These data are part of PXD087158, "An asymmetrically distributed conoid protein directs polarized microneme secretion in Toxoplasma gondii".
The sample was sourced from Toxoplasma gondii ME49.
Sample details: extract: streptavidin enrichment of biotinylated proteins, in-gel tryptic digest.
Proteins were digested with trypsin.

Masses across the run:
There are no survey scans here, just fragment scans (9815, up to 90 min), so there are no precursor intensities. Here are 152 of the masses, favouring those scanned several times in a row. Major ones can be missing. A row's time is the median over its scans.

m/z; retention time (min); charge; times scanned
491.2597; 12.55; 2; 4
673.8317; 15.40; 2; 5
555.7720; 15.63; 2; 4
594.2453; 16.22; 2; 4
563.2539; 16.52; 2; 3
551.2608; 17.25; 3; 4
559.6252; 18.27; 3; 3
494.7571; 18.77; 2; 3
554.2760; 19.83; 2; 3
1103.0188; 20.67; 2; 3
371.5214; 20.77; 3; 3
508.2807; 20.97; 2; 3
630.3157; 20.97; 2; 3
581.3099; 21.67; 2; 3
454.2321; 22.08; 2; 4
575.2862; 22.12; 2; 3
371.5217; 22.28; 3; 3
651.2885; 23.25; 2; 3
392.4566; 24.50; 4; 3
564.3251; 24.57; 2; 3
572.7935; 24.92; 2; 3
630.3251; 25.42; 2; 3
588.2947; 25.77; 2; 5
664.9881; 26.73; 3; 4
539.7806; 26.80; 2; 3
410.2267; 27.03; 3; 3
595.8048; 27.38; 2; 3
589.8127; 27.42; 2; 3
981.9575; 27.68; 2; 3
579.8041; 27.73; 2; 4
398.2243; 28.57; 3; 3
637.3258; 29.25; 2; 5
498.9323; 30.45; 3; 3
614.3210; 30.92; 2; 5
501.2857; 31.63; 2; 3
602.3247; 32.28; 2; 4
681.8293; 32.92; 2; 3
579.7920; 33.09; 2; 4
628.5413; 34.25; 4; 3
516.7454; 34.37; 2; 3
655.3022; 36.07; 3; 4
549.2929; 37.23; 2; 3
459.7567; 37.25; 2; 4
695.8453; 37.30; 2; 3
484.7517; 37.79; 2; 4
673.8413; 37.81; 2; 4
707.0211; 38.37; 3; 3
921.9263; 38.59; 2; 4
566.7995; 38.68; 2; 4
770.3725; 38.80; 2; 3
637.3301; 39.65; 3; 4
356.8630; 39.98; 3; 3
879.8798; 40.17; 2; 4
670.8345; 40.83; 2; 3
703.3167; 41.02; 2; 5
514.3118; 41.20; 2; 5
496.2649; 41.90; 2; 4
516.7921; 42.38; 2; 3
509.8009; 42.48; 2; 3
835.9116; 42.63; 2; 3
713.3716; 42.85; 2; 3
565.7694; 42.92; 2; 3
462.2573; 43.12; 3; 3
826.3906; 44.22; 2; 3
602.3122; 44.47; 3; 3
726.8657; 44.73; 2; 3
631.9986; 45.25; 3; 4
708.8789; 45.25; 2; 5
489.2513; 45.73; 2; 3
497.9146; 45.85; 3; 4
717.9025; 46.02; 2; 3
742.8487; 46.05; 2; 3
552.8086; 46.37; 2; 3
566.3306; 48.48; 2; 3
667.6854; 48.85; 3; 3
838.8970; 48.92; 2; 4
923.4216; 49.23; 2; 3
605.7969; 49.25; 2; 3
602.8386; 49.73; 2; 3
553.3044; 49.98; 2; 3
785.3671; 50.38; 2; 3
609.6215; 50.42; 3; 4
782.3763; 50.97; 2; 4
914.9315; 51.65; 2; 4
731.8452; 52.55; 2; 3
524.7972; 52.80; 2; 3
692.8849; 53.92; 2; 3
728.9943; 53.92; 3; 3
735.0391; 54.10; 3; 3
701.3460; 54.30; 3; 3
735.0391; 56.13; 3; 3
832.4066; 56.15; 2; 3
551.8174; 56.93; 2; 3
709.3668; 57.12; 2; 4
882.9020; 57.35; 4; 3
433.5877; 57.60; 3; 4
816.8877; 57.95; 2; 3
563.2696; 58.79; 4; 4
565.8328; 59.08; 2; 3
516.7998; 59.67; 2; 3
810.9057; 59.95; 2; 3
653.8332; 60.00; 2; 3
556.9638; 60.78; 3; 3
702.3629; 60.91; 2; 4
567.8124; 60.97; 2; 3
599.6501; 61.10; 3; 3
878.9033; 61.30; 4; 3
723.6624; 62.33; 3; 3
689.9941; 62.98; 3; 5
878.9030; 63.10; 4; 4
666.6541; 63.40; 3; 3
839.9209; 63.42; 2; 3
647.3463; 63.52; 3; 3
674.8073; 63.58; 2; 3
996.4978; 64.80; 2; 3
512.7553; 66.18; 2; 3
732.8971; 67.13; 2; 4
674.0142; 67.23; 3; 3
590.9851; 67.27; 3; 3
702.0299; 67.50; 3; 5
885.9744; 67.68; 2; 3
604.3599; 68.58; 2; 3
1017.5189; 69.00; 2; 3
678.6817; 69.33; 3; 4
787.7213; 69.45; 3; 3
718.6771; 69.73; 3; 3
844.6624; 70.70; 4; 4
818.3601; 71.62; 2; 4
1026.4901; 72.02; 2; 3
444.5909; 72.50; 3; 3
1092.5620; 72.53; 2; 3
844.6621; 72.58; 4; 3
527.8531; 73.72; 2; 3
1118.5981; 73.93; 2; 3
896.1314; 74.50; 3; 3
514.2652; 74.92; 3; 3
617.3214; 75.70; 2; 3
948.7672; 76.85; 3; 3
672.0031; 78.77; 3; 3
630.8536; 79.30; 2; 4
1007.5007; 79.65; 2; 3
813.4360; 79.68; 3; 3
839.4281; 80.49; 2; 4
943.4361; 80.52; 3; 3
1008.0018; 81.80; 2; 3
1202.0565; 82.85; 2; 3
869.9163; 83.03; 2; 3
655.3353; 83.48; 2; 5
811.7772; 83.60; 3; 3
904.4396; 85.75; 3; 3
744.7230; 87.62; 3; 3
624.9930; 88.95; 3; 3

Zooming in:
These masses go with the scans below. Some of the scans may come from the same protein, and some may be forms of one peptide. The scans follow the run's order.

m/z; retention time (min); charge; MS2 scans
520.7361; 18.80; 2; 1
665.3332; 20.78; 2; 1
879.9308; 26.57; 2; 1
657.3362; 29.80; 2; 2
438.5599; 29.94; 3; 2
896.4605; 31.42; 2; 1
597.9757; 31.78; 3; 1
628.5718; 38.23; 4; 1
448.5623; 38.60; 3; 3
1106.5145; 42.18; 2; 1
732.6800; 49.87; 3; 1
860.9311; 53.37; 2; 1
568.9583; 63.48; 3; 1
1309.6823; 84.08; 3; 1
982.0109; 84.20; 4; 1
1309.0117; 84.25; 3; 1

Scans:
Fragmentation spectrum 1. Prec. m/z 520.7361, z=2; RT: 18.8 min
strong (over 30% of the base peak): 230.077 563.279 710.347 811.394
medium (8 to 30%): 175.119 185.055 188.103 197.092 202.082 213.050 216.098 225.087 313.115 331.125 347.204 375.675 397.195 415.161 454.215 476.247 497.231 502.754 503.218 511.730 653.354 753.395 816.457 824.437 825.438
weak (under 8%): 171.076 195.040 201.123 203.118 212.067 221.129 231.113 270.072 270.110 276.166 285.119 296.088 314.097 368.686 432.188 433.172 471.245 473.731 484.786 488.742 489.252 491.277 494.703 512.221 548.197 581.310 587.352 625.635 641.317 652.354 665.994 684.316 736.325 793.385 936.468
Fragment matches: y1+ 175.119; y2+ 276.166; y3+ 347.204; y4+ 476.247; y5+ 563.279; y6+ 710.347; y7+ 811.394; b2+ 230.077; b3+ 331.125; y7-H2O+ 793.385; y7-H2O++ 397.195; y8-H2O++ 454.215; b2-H2O+ 212.067; b2-NH3+ 213.050; b3-H2O+ 313.115; b3-NH3+ 314.097; b5-NH3+ 548.197; a2+ 202.082; parent-H2O++ 511.730; parent-NH3++ 512.221; int(NT-CO) 188.103; int(NT) 216.098
Call: DNTFSEATR (almost certain, 99%)
Source protein: non-specific serine/threonine protein kinase (TGME49_253440, S8FAN7)

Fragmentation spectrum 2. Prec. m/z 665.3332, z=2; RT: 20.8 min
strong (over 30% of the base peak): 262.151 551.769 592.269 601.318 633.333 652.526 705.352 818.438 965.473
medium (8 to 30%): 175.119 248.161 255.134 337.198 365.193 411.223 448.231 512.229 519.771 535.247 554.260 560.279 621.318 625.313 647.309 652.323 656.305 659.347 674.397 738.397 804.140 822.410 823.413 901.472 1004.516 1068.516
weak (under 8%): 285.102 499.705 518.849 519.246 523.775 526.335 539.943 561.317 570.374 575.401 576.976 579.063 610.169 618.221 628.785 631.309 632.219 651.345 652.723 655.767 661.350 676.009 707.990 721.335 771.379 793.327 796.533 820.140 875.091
Fragment matches: y1+ 175.119; y2+ 262.151; y5+ 535.247; y6+ 592.269; y7+ 705.352; y8+ 818.438; y9+ 965.473; y10++ 551.769; b4+ 365.193; b5+ 512.229; b6+ 625.313; b7+ 738.397; b11+ 1068.516; y9-CH4SO+ 901.472; y10-CH4SO++ 519.771; b5-CH4SO+ 448.231; b6-CH4SO+ 561.317; b7-CH4SO+ 674.397; b11-CH4SO+ 1004.516; a4+ 337.198; parent-CH4SO++ 633.333; int(HM[+15.9949]) 285.102
Call: GAVHM[+15.9949]LLGGTDSR (almost certain, 99%)
Source protein: non-specific serine/threonine protein kinase (TGME49_253440, S8FAN7)

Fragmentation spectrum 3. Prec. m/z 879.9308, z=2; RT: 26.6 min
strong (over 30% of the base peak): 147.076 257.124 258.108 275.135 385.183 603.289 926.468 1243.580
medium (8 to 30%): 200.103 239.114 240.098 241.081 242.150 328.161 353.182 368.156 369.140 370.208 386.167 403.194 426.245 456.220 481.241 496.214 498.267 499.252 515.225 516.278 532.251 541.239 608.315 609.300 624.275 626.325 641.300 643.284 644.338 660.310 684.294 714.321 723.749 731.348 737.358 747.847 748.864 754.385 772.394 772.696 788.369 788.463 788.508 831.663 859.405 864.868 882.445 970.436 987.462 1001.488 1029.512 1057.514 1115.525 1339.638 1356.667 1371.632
Fragment matches: y1+ 147.076; y2+ 275.135; y3+ 403.194; y4+ 516.278; y5+ 644.338; y6+ 772.394; b2+ 200.103; b3+ 328.161; b4+ 456.220; b5+ 603.289; b6+ 731.348; b7+ 859.405; b8+ 987.462; b9+ 1115.525; b10+ 1243.580; b11+ 1356.667; y2-H2O+ 257.124; y2-NH3+ 258.108; y3-H2O+ 385.183; y3-NH3+ 386.167; y4-H2O+ 498.267; y4-NH3+ 499.252; b6-NH3+ 714.321; b8-NH3+ 970.436; b11-NH3+ 1339.638; int(QL) 242.150; int(QQL) 370.208; int(QQQF) 532.251
Call: AQQQFQQQQQLQQQ (almost certain, 99%)
Source protein: non-specific serine/threonine protein kinase (TGME49_253440, S8FAN7)

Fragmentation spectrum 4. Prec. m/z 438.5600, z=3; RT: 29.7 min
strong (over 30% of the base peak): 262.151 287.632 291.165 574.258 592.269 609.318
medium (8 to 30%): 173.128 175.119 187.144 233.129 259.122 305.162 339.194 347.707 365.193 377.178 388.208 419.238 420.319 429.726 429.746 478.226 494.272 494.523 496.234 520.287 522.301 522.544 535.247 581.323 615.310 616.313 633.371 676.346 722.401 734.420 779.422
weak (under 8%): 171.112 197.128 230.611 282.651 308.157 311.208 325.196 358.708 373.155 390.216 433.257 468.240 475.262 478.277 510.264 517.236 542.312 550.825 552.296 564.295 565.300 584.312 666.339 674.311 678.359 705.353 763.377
Relative to scan 2, the neutral mass is about 15.99 Da lighter. Recurring here: that scan's b4+, y1+, y2+, y5+, y6+ and y7+. Moved by the same mass: scan 2's b5+ to 496.234, b6+ to 609.318, b7+ to 722.401.
Fragment matches: y1+ 175.119; y2+ 262.151; y3+ 377.178; y4+ 478.226; y5+ 535.247; y6+ 592.269; y7+ 705.353; b4+ 365.193; b5+ 496.234; b6+ 609.318; b6++ 305.162; b7+ 722.401; b8+ 779.422; b8++ 390.216; y4-H2O++ 230.611; y5-H2O+ 517.236; y5-H2O++ 259.122; y6-H2O+ 574.258; y6-H2O++ 287.632; a5+ 468.240; a6+ 581.323; int(AV) 171.112
Call: GAVHMLLGGTDSR (almost certain, 99%)
Source protein: non-specific serine/threonine protein kinase (TGME49_253440, S8FAN7)

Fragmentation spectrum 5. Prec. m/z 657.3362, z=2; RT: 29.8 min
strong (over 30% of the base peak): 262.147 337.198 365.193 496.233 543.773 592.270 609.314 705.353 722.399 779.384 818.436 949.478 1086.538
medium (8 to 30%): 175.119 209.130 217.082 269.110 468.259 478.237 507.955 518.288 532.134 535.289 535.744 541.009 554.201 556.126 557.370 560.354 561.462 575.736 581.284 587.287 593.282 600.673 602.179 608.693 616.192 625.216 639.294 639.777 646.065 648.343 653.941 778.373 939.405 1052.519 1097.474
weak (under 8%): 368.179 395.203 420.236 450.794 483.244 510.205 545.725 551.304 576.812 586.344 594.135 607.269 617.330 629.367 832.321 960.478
The same neutral mass as scan 4, at another charge and at about the same time. Shared peaks include that scan's b4+, b5+, b6+, b7+, y1+, y6+ and y7+.
Fragment matches: y1+ 175.119; y6+ 592.270; y7+ 705.353; y8+ 818.436; y9+ 949.478; y10+ 1086.538; y10++ 543.773; b4+ 365.193; b5+ 496.233; b6+ 609.314; b7+ 722.399; b11+ 1052.519; a4+ 337.198; int(TD) 217.082
Call: GAVHMLLGGTDSR (almost certain, 99%)
Source protein: non-specific serine/threonine protein kinase (TGME49_253440, S8FAN7)

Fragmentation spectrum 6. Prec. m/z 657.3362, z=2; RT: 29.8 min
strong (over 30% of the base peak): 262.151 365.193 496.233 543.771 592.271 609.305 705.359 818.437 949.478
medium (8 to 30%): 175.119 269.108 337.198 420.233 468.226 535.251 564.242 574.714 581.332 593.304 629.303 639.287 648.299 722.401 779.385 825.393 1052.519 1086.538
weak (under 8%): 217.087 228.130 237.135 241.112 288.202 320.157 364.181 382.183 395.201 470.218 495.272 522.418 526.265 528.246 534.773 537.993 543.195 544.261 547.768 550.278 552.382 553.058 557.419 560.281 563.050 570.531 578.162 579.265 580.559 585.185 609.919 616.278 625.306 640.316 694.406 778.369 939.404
The same precursor as scan 5 and at about the same time. Recurring here: that scan's b11+, y1+, y6+, y7+, y8+, y9+, y10+ and y10++.
Fragment matches: y1+ 175.119; y2+ 262.151; y5+ 535.251; y6+ 592.271; y7+ 705.359; y8+ 818.437; y9+ 949.478; y10+ 1086.538; y10++ 543.771; y11++ 593.304; b4+ 365.193; b5+ 496.233; b7+ 722.401; b11+ 1052.519; a4+ 337.198; a7+ 694.406; int(VH) 237.135; int(HM-CO) 241.112; int(HM) 269.108; int(HMLL) 495.272
Call: GAVHMLLGGTDSR (almost certain, 99%)
Source protein: non-specific serine/threonine protein kinase (TGME49_253440, S8FAN7)

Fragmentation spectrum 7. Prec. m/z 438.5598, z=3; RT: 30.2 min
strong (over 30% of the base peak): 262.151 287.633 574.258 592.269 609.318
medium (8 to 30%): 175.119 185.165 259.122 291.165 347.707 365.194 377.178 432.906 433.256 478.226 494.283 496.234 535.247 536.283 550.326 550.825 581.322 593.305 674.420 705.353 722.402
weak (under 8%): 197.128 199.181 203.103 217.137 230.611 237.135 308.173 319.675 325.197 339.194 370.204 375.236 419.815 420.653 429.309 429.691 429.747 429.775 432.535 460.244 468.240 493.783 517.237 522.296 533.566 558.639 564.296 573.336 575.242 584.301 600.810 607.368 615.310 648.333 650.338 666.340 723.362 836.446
The same neutral mass as scan 5, in a different charge state and at about the same time. The peaks in common include scan 5's b4+, b5+, b6+, b7+, y1+, y6+ and y7+.
Fragment matches: y1+ 175.119; y2+ 262.151; y3+ 377.178; y4+ 478.226; y5+ 535.247; y6+ 592.269; y7+ 705.353; y11++ 593.305; b4+ 365.194; b5+ 496.234; b6+ 609.318; b7+ 722.402; b9+ 836.446; y4-H2O++ 230.611; y5-H2O+ 517.237; y5-H2O++ 259.122; y6-H2O+ 574.258; y6-NH3+ 575.242; y6-H2O++ 287.633; y11-H2O++ 584.301; b10-H2O++ 460.244; a5+ 468.240; a6+ 581.322; int(VH) 237.135; int(AVH) 308.173
Call: GAVHMLLGGTDSR (almost certain, 99%)
Source protein: non-specific serine/threonine protein kinase (TGME49_253440, S8FAN7)

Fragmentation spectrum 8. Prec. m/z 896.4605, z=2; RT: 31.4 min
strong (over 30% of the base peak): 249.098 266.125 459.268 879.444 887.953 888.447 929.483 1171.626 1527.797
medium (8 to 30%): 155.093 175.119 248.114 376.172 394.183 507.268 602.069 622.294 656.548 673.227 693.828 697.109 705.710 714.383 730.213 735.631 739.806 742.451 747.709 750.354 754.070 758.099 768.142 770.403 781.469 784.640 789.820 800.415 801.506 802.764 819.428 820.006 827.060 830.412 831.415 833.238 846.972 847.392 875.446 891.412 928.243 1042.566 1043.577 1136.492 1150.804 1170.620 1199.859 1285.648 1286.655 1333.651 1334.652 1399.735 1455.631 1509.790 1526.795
Fragment matches: y1+ 175.119; y4+ 459.268; y7+ 830.412; y8+ 929.483; y9+ 1042.566; y10+ 1170.620; y11+ 1285.648; y13+ 1526.795; b2+ 266.125; b3+ 394.183; b4+ 507.268; b5+ 622.294; b6+ 750.354; b11+ 1333.651; b2-H2O+ 248.114; b2-NH3+ 249.098; b3-H2O+ 376.172; parent-NH3++ 887.953; b11+ iso1 1334.652
Call: HQQLDQLVQQDGVQR (almost certain, 99%)
Source protein: non-specific serine/threonine protein kinase (TGME49_253440, S8FAN7)

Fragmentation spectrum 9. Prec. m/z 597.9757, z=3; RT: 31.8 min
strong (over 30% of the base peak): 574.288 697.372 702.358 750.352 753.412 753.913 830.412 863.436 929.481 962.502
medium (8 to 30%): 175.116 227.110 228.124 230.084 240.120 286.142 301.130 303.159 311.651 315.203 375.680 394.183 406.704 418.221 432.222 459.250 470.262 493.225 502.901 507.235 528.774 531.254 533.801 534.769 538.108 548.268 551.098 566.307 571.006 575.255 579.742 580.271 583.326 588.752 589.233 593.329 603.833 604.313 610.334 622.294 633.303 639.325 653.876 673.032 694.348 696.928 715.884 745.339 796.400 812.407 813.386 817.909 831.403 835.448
Same neutral mass as scan 8, at another charge and at about the same time. Recurring here: scan 8's b3+, b5+, b6+, y7+ and y8+.
Fragment matches: y6+ 702.358; y7+ 830.412; y8+ 929.481; b3+ 394.183; b5+ 622.294; b5++ 311.651; b6+ 750.352; b6++ 375.680; b7+ 863.436; b7++ 432.222; b8+ 962.502; y7-H2O+ 812.407; y7-NH3+ 813.386; y7-H2O++ 406.704; int(LDQL) 470.262
Call: HQQLDQLVQQDGVQR (almost certain, 99%)
Source protein: non-specific serine/threonine protein kinase (TGME49_253440, S8FAN7)

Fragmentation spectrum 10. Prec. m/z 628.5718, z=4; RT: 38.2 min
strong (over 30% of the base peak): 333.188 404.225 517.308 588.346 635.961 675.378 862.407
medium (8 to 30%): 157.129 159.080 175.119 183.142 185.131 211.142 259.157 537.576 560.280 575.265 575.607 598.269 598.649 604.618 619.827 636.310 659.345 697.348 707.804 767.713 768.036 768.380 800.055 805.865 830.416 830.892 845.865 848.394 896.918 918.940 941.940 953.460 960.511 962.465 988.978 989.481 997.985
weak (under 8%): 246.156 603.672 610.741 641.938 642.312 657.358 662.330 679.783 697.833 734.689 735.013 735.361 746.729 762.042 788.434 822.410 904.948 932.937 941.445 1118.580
Fragment matches: y1+ 175.119; y2+ 246.156; y3+ 333.188; y4+ 404.225; y5+ 517.308; y5++ 259.157; y6+ 588.346; y7+ 675.378; y10+ 960.511; y12+ 1118.580; y22+++ 734.689; y23+++ 767.713; b2+ 211.142; b13++ 697.348; b17++ 862.407; b18++ 918.940; b19++ 962.465; b20++ 997.985; b19-H2O++ 953.460; b20-H2O++ 988.978; b20-H2O++ iso1 989.481
Call: LPVSARPSM[+15.9949]TEHASAGDISALASAR (almost certain, 98%)
Source protein: non-specific serine/threonine protein kinase (TGME49_253440, S8FAN7)

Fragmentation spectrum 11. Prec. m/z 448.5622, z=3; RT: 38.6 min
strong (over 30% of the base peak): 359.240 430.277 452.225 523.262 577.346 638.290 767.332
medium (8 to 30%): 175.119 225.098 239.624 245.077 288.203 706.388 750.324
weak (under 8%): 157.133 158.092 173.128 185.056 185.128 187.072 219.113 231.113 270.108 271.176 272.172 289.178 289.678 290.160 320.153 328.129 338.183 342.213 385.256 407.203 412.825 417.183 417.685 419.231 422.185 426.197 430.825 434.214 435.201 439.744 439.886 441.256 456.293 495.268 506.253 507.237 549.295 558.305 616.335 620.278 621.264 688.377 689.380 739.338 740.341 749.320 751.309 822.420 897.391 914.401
Fragment matches: y1+ 175.119; y2+ 288.203; y3+ 359.240; y4+ 430.277; y5+ 577.346; y5++ 289.178; y6+ 706.388; b2+ 225.098; b3+ 338.183; b4+ 452.225; b5+ 523.262; b6+ 638.290; b7+ 767.332; b8+ 914.401; y1-NH3+ 158.092; y2-NH3+ 271.176; y3-NH3+ 342.213; y6-H2O+ 688.377; b4-H2O+ 434.214; b4-NH3+ 435.201; b6-H2O+ 620.278; b6-NH3+ 621.264; b7-H2O+ 749.320; a5+ 495.268; a7+ 739.338; int(AL-CO) 157.133; int(AL) 185.128; int(AD) 187.072; int(FA) 219.113; int(DE) 245.077
Call: HSLNADEFAALR (almost certain, 99%)
Source protein: non-specific serine/threonine protein kinase (TGME49_253440, S8FAN7)

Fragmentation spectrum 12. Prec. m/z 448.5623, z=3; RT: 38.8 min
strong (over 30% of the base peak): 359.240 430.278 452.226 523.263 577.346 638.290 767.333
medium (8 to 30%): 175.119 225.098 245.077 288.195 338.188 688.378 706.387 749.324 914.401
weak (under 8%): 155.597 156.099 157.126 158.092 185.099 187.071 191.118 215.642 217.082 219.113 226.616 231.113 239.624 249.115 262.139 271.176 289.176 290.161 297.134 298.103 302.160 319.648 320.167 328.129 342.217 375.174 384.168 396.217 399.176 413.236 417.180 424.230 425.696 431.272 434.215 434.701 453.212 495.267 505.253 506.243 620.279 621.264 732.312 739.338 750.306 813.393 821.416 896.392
Same precursor as scan 11 and at about the same time. The peaks in common include scan 11's b7+, b8+, y1+, y3+, y4+, y5+, y5++ and y6+.
Fragment matches: y1+ 175.119; y3+ 359.240; y4+ 430.278; y4++ 215.642; y5+ 577.346; y5++ 289.176; y6+ 706.387; y7+ 821.416; b2+ 225.098; b4+ 452.226; b4++ 226.616; b5+ 523.263; b6+ 638.290; b6++ 319.648; b7+ 767.333; b7++ 384.168; b8+ 914.401; y1-NH3+ 158.092; y2-NH3+ 271.176; y3-NH3+ 342.217; y6-H2O+ 688.378; b4-H2O+ 434.215; b5-H2O+ 505.253; b6-H2O+ 620.279; b6-NH3+ 621.264; b7-H2O+ 749.324; b7-NH3+ 750.306; b8-H2O+ 896.392; a4+ 424.230; a5+ 495.267; a7+ 739.338; int(AD) 187.071; int(FA-CO) 191.118; int(DE-CO) 217.082; int(FA) 219.113; int(DE) 245.077
Call: HSLNADEFAALR (almost certain, 99%)
Source protein: non-specific serine/threonine protein kinase (TGME49_253440, S8FAN7)

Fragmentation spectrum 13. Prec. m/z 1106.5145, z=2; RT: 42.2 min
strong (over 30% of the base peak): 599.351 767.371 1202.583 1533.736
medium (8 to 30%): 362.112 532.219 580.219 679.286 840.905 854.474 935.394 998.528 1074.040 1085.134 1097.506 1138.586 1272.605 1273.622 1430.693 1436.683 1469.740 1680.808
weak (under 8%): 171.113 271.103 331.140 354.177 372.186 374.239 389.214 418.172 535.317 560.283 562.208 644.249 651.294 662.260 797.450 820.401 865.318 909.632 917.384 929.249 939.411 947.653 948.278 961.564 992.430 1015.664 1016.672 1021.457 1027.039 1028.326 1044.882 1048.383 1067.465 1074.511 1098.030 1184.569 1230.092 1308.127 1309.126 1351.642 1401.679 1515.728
Fragment matches: y3+ 374.239; y6+ 599.351; y8+ 797.450; y9+ 854.474; y11+ 998.528; y13+ 1202.583; y14+ 1273.622; y15+ 1436.683; y16+ 1533.736; y16++ 767.371; y17+ 1680.808; y17++ 840.905; y20++ 1021.457; b2+ 171.113; b4+ 372.186; b5+ 532.219; b6+ 679.286; b8+ 939.411; b10+ 1067.465; y13-CH4SO+ 1138.586; y13-H2O+ 1184.569; y16-CH4SO+ 1469.740; y16-H2O+ 1515.728; b4-H2O+ 354.177; b6-NH3+ 662.260; b9-H2O+ 992.430; a6+ 651.294; parent-CH4SO++ 1074.511; parent-H2O++ 1097.506; int(SNC[+57.0215]) 362.112
Call: AVSNC[+57.0215]FPYAGM[+15.9949]GSGPTPGAQVK (almost certain, 99%)
Source protein: non-specific serine/threonine protein kinase (TGME49_253440, S8FAN7)

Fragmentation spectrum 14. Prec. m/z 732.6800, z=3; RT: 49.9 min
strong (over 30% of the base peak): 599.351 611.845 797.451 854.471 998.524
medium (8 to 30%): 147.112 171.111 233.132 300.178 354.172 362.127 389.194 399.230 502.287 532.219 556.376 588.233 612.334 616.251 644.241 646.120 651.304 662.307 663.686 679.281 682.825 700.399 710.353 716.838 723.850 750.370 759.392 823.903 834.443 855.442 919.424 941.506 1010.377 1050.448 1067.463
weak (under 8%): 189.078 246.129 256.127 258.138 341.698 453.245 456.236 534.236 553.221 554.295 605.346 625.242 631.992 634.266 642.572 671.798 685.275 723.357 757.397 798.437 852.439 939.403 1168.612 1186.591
Against scan 13, the neutral mass is about 16.00 Da lighter. Shared peaks include scan 13's b5+, b6+, b8+, b10+, y6+, y8+, y9+ and y11+. Moved by the same mass: that scan's y13+ to 1186.591.
Fragment matches: y1+ 147.112; y6+ 599.351; y6++ 300.178; y7+ 700.399; y8+ 797.451; y8++ 399.230; y9+ 854.471; y10+ 941.506; y11+ 998.524; y13+ 1186.591; b2+ 171.111; b5+ 532.219; b6+ 679.281; b8+ 939.403; b10+ 1067.463; y7-H2O++ 341.698; y16-H2O++ 750.370; y17-H2O++ 823.903; b4-H2O+ 354.172; b10-NH3+ 1050.448; int(GPT) 256.127; int(PGAQV) 453.245
Call: AVSNC[+57.0215]FPYAGMGSGPTPGAQVK (almost certain, 99%)
Source protein: non-specific serine/threonine protein kinase (TGME49_253440, S8FAN7)

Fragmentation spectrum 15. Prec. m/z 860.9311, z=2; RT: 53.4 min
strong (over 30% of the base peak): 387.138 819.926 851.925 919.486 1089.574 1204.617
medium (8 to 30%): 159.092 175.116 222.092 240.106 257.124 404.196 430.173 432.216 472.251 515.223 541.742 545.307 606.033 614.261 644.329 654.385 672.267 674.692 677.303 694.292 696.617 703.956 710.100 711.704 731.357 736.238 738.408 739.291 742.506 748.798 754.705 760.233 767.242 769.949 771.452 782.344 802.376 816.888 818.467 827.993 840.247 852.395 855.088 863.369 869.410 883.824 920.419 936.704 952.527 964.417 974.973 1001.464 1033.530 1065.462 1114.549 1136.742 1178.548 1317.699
Fragment matches: y1+ 175.116; y4+ 432.216; y5+ 545.307; y9+ 919.486; y11+ 1089.574; y12+ 1204.617; y13+ 1317.699; b2+ 257.124; b7+ 802.376; b3-NH3+ 387.138; b5-H2O+ 614.261; b6-NH3+ 672.267; parent-H2O++ 851.925
Call: QQM[+15.9949]LDGITSSVLGAER (almost certain, 99%)
Source protein: non-specific serine/threonine protein kinase (TGME49_253440, S8FAN7)

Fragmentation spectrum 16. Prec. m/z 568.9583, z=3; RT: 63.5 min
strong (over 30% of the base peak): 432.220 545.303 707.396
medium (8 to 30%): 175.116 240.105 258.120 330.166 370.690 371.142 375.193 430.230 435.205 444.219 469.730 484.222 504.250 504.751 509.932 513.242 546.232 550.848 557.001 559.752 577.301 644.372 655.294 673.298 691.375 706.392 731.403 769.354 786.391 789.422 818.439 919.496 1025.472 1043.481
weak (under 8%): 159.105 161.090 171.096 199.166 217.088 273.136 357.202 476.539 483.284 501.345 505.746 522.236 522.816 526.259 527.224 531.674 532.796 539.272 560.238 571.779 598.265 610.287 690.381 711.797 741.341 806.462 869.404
Against scan 15, this peptide measures about 15.99 Da lighter. Shared peaks include that scan's y1+, y4+, y5+ and y9+. Shifted by that mass: that scan's b7+ to 786.391.
Fragment matches: y1+ 175.116; y3+ 375.193; y4+ 432.220; y5+ 545.303; y6+ 644.372; y7+ 731.403; y8+ 818.439; y9+ 919.496; b6+ 673.298; b7+ 786.391; y7-H2O++ 357.202; b3-NH3+ 371.142; b4-NH3+ 484.222; b5-H2O+ 598.265; b6-H2O+ 655.294; b7-NH3+ 769.354; b8-H2O+ 869.404; b10-H2O+ 1043.481
Call: QQMLDGITSSVLGAER (almost certain, 99%)
Source protein: non-specific serine/threonine protein kinase (TGME49_253440, S8FAN7)

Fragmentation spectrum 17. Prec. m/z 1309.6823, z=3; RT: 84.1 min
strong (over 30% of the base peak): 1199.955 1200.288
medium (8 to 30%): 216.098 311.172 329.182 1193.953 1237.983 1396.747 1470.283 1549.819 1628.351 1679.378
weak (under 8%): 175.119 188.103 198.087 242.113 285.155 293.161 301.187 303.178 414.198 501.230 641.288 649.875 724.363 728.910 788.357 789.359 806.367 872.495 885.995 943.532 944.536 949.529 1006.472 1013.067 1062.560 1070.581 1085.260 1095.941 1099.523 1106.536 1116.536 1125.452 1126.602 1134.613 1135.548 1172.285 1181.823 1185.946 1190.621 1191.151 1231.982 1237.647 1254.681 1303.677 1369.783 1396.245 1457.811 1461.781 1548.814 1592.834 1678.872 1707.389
Fragment matches: y1+ 175.119; y2+ 303.178; y7+ 872.495; y8+ 943.532; y11++ 649.875; y12+ 1369.783; y13++ 728.910; y18++ 1013.067; y19++ 1070.581; y20++ 1134.613; y21++ 1191.151; y24++ 1396.747; y25++ 1470.283; y28++ 1592.834; y29++ 1628.351; y30++ 1678.872; y31++ 1707.389; y33+++ 1199.955; y34+++ 1237.647; b2+ 216.098; b3+ 329.182; y25-NH3++ 1461.781; b2-H2O+ 198.087; b3-H2O+ 311.172; b8-H2O+ 724.363; b12-H2O+ 1116.536; a2+ 188.103; a3+ 301.187; parent-NH3+++ 1303.677; int(PSG) 242.113; int(PSGTA) 414.198; int(PSGTAS) 501.230; y8+ iso1 944.536; y33+++ iso1 1200.288; y34+++ iso1 1237.983; y30++ iso1 1679.378
Call: NTLPSGTASGTFPWQIQN[+0.9840]QQQLASAELLAALKQEQR via the M+1 peak (about even, 55%); alternatively NTLPSGTASGTFPWQIQNQQQ[+0.9840]LASAELLAALKQEQR via the M+1 peak (less likely, 10%); alternatively NTLPSGTASGTFPWQIQNQQ[+0.9840]QLASAELLAALKQEQR via the M+1 peak (less likely, 10%)
Source protein: non-specific serine/threonine protein kinase (TGME49_253440, S8FAN7), if the peptide is right

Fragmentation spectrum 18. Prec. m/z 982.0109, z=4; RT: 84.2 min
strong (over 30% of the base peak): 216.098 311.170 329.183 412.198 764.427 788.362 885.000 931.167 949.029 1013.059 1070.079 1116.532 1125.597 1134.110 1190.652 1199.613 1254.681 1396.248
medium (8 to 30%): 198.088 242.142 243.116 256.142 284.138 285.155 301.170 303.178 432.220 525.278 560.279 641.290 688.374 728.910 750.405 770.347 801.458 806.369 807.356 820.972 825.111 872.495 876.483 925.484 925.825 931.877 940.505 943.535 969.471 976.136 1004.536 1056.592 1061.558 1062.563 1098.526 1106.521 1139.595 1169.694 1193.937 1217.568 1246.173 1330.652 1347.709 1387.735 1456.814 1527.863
Fragment matches: y2+ 303.178; y3+ 432.220; y4+ 560.279; y5+ 688.374; y6+ 801.458; y7+ 872.495; y8+ 943.535; y10+ 1169.694; y13+ 1456.814; y13++ 728.910; y14+ 1527.863; y14++ 764.427; y15++ 820.972; y16++ 885.000; y17++ 949.029; y18++ 1013.059; y19++ 1070.079; y20++ 1134.110; y21++ 1190.652; y22++ 1254.681; y23++ 1347.709; y24++ 1396.248; y24+++ 931.167; y33+++ 1199.613; b2+ 216.098; b3+ 329.183; y16-NH3++ 876.483; y19-NH3++ 1061.558; y20-NH3++ 1125.597; y22-NH3++ 1246.173; y24-NH3++ 1387.735; b2-H2O+ 198.088; b3-H2O+ 311.170; b11-H2O+ 969.471; b12-H2O+ 1116.532; int(PW-CO) 256.142; int(PW) 284.138; int(PWQ) 412.198
Call: NTLPSGTASGTFPWQIQNQQQLASAELLAALKQEQR (almost certain, 99%)
Source protein: non-specific serine/threonine protein kinase (TGME49_253440, S8FAN7)

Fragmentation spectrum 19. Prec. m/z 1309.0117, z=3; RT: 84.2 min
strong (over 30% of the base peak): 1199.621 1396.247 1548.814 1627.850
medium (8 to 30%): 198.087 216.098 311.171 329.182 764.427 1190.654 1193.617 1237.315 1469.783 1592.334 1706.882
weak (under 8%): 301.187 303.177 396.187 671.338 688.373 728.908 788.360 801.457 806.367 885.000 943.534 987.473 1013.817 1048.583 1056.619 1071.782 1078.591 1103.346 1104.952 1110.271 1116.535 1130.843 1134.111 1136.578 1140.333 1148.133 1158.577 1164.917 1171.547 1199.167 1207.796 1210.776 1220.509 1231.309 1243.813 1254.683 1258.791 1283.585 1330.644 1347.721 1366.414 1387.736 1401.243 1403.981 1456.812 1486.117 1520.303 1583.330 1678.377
Same neutral mass as scan 18, at another charge and at about the same time. Shared peaks include that scan's y14++, y16++, y20++, y21++, y22++, y23++, y24++ and y33+++.
Fragment matches: y2+ 303.177; y5+ 688.373; y6+ 801.457; y8+ 943.534; y9+ 1056.619; y13+ 1456.812; y13++ 728.908; y14++ 764.427; y16++ 885.000; y20++ 1134.111; y21++ 1190.654; y22++ 1254.683; y23++ 1347.721; y24++ 1396.247; y25++ 1469.783; y26++ 1520.303; y27++ 1548.814; y28++ 1592.334; y29++ 1627.850; y30++ 1678.377; y31++ 1706.882; y33+++ 1199.621; y34+++ 1237.315; b2+ 216.098; b3+ 329.182; b7+ 671.338; b11+ 987.473; y24-NH3++ 1387.736; y28-H2O++ 1583.330; b2-H2O+ 198.087; b3-H2O+ 311.171; b12-H2O+ 1116.535; a3+ 301.187
Call: NTLPSGTASGTFPWQIQNQQQLASAELLAALKQEQR (almost certain, 99%)
Source protein: non-specific serine/threonine protein kinase (TGME49_253440, S8FAN7)

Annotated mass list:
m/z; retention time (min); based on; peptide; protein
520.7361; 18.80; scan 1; DNTFSEATR; non-specific serine/threonine protein kinase (S8FAN7)
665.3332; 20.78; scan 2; GAVHM[+15.9949]LLGGTDSR; non-specific serine/threonine protein kinase (S8FAN7)
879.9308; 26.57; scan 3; AQQQFQQQQQLQQQ; non-specific serine/threonine protein kinase (S8FAN7)
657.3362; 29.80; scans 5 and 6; GAVHMLLGGTDSR; non-specific serine/threonine protein kinase (S8FAN7)
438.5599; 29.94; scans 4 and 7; GAVHMLLGGTDSR; non-specific serine/threonine protein kinase (S8FAN7)
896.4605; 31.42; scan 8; HQQLDQLVQQDGVQR; non-specific serine/threonine protein kinase (S8FAN7)
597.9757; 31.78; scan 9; HQQLDQLVQQDGVQR; non-specific serine/threonine protein kinase (S8FAN7)
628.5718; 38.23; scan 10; LPVSARPSM[+15.9949]TEHASAGDISALASAR; non-specific serine/threonine protein kinase (S8FAN7)
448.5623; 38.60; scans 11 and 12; HSLNADEFAALR; non-specific serine/threonine protein kinase (S8FAN7)
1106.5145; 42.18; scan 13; AVSNC[+57.0215]FPYAGM[+15.9949]GSGPTPGAQVK; non-specific serine/threonine protein kinase (S8FAN7)
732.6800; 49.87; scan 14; AVSNC[+57.0215]FPYAGMGSGPTPGAQVK; non-specific serine/threonine protein kinase (S8FAN7)
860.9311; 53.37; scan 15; QQM[+15.9949]LDGITSSVLGAER; non-specific serine/threonine protein kinase (S8FAN7)
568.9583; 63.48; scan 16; QQMLDGITSSVLGAER; non-specific serine/threonine protein kinase (S8FAN7)
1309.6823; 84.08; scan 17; NTLPSGTASGTFPWQIQN[+0.9840]QQQLASAELLAALKQEQR via the M+1 peak (uncertain); non-specific serine/threonine protein kinase (S8FAN7), if the peptide is right
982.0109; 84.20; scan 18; NTLPSGTASGTFPWQIQNQQQLASAELLAALKQEQR; non-specific serine/threonine protein kinase (S8FAN7)
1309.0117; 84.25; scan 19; NTLPSGTASGTFPWQIQNQQQLASAELLAALKQEQR; non-specific serine/threonine protein kinase (S8FAN7)

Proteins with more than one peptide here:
- Scans 1, 2, 3, 4, 5, 6, 7, 8, 9, 10, 11, 12, 13, 14, 15, 16, 18 and 19: 9 peptides of non-specific serine/threonine protein kinase (TGME49_253440, S8FAN7). These scans cover residues 1401-1425, 1456-1483, 1539-1551, 1559-1616, 1661-1669, 1703-1717 and 1750-1763 of its 1763 residues. Scan 17 may belong here too.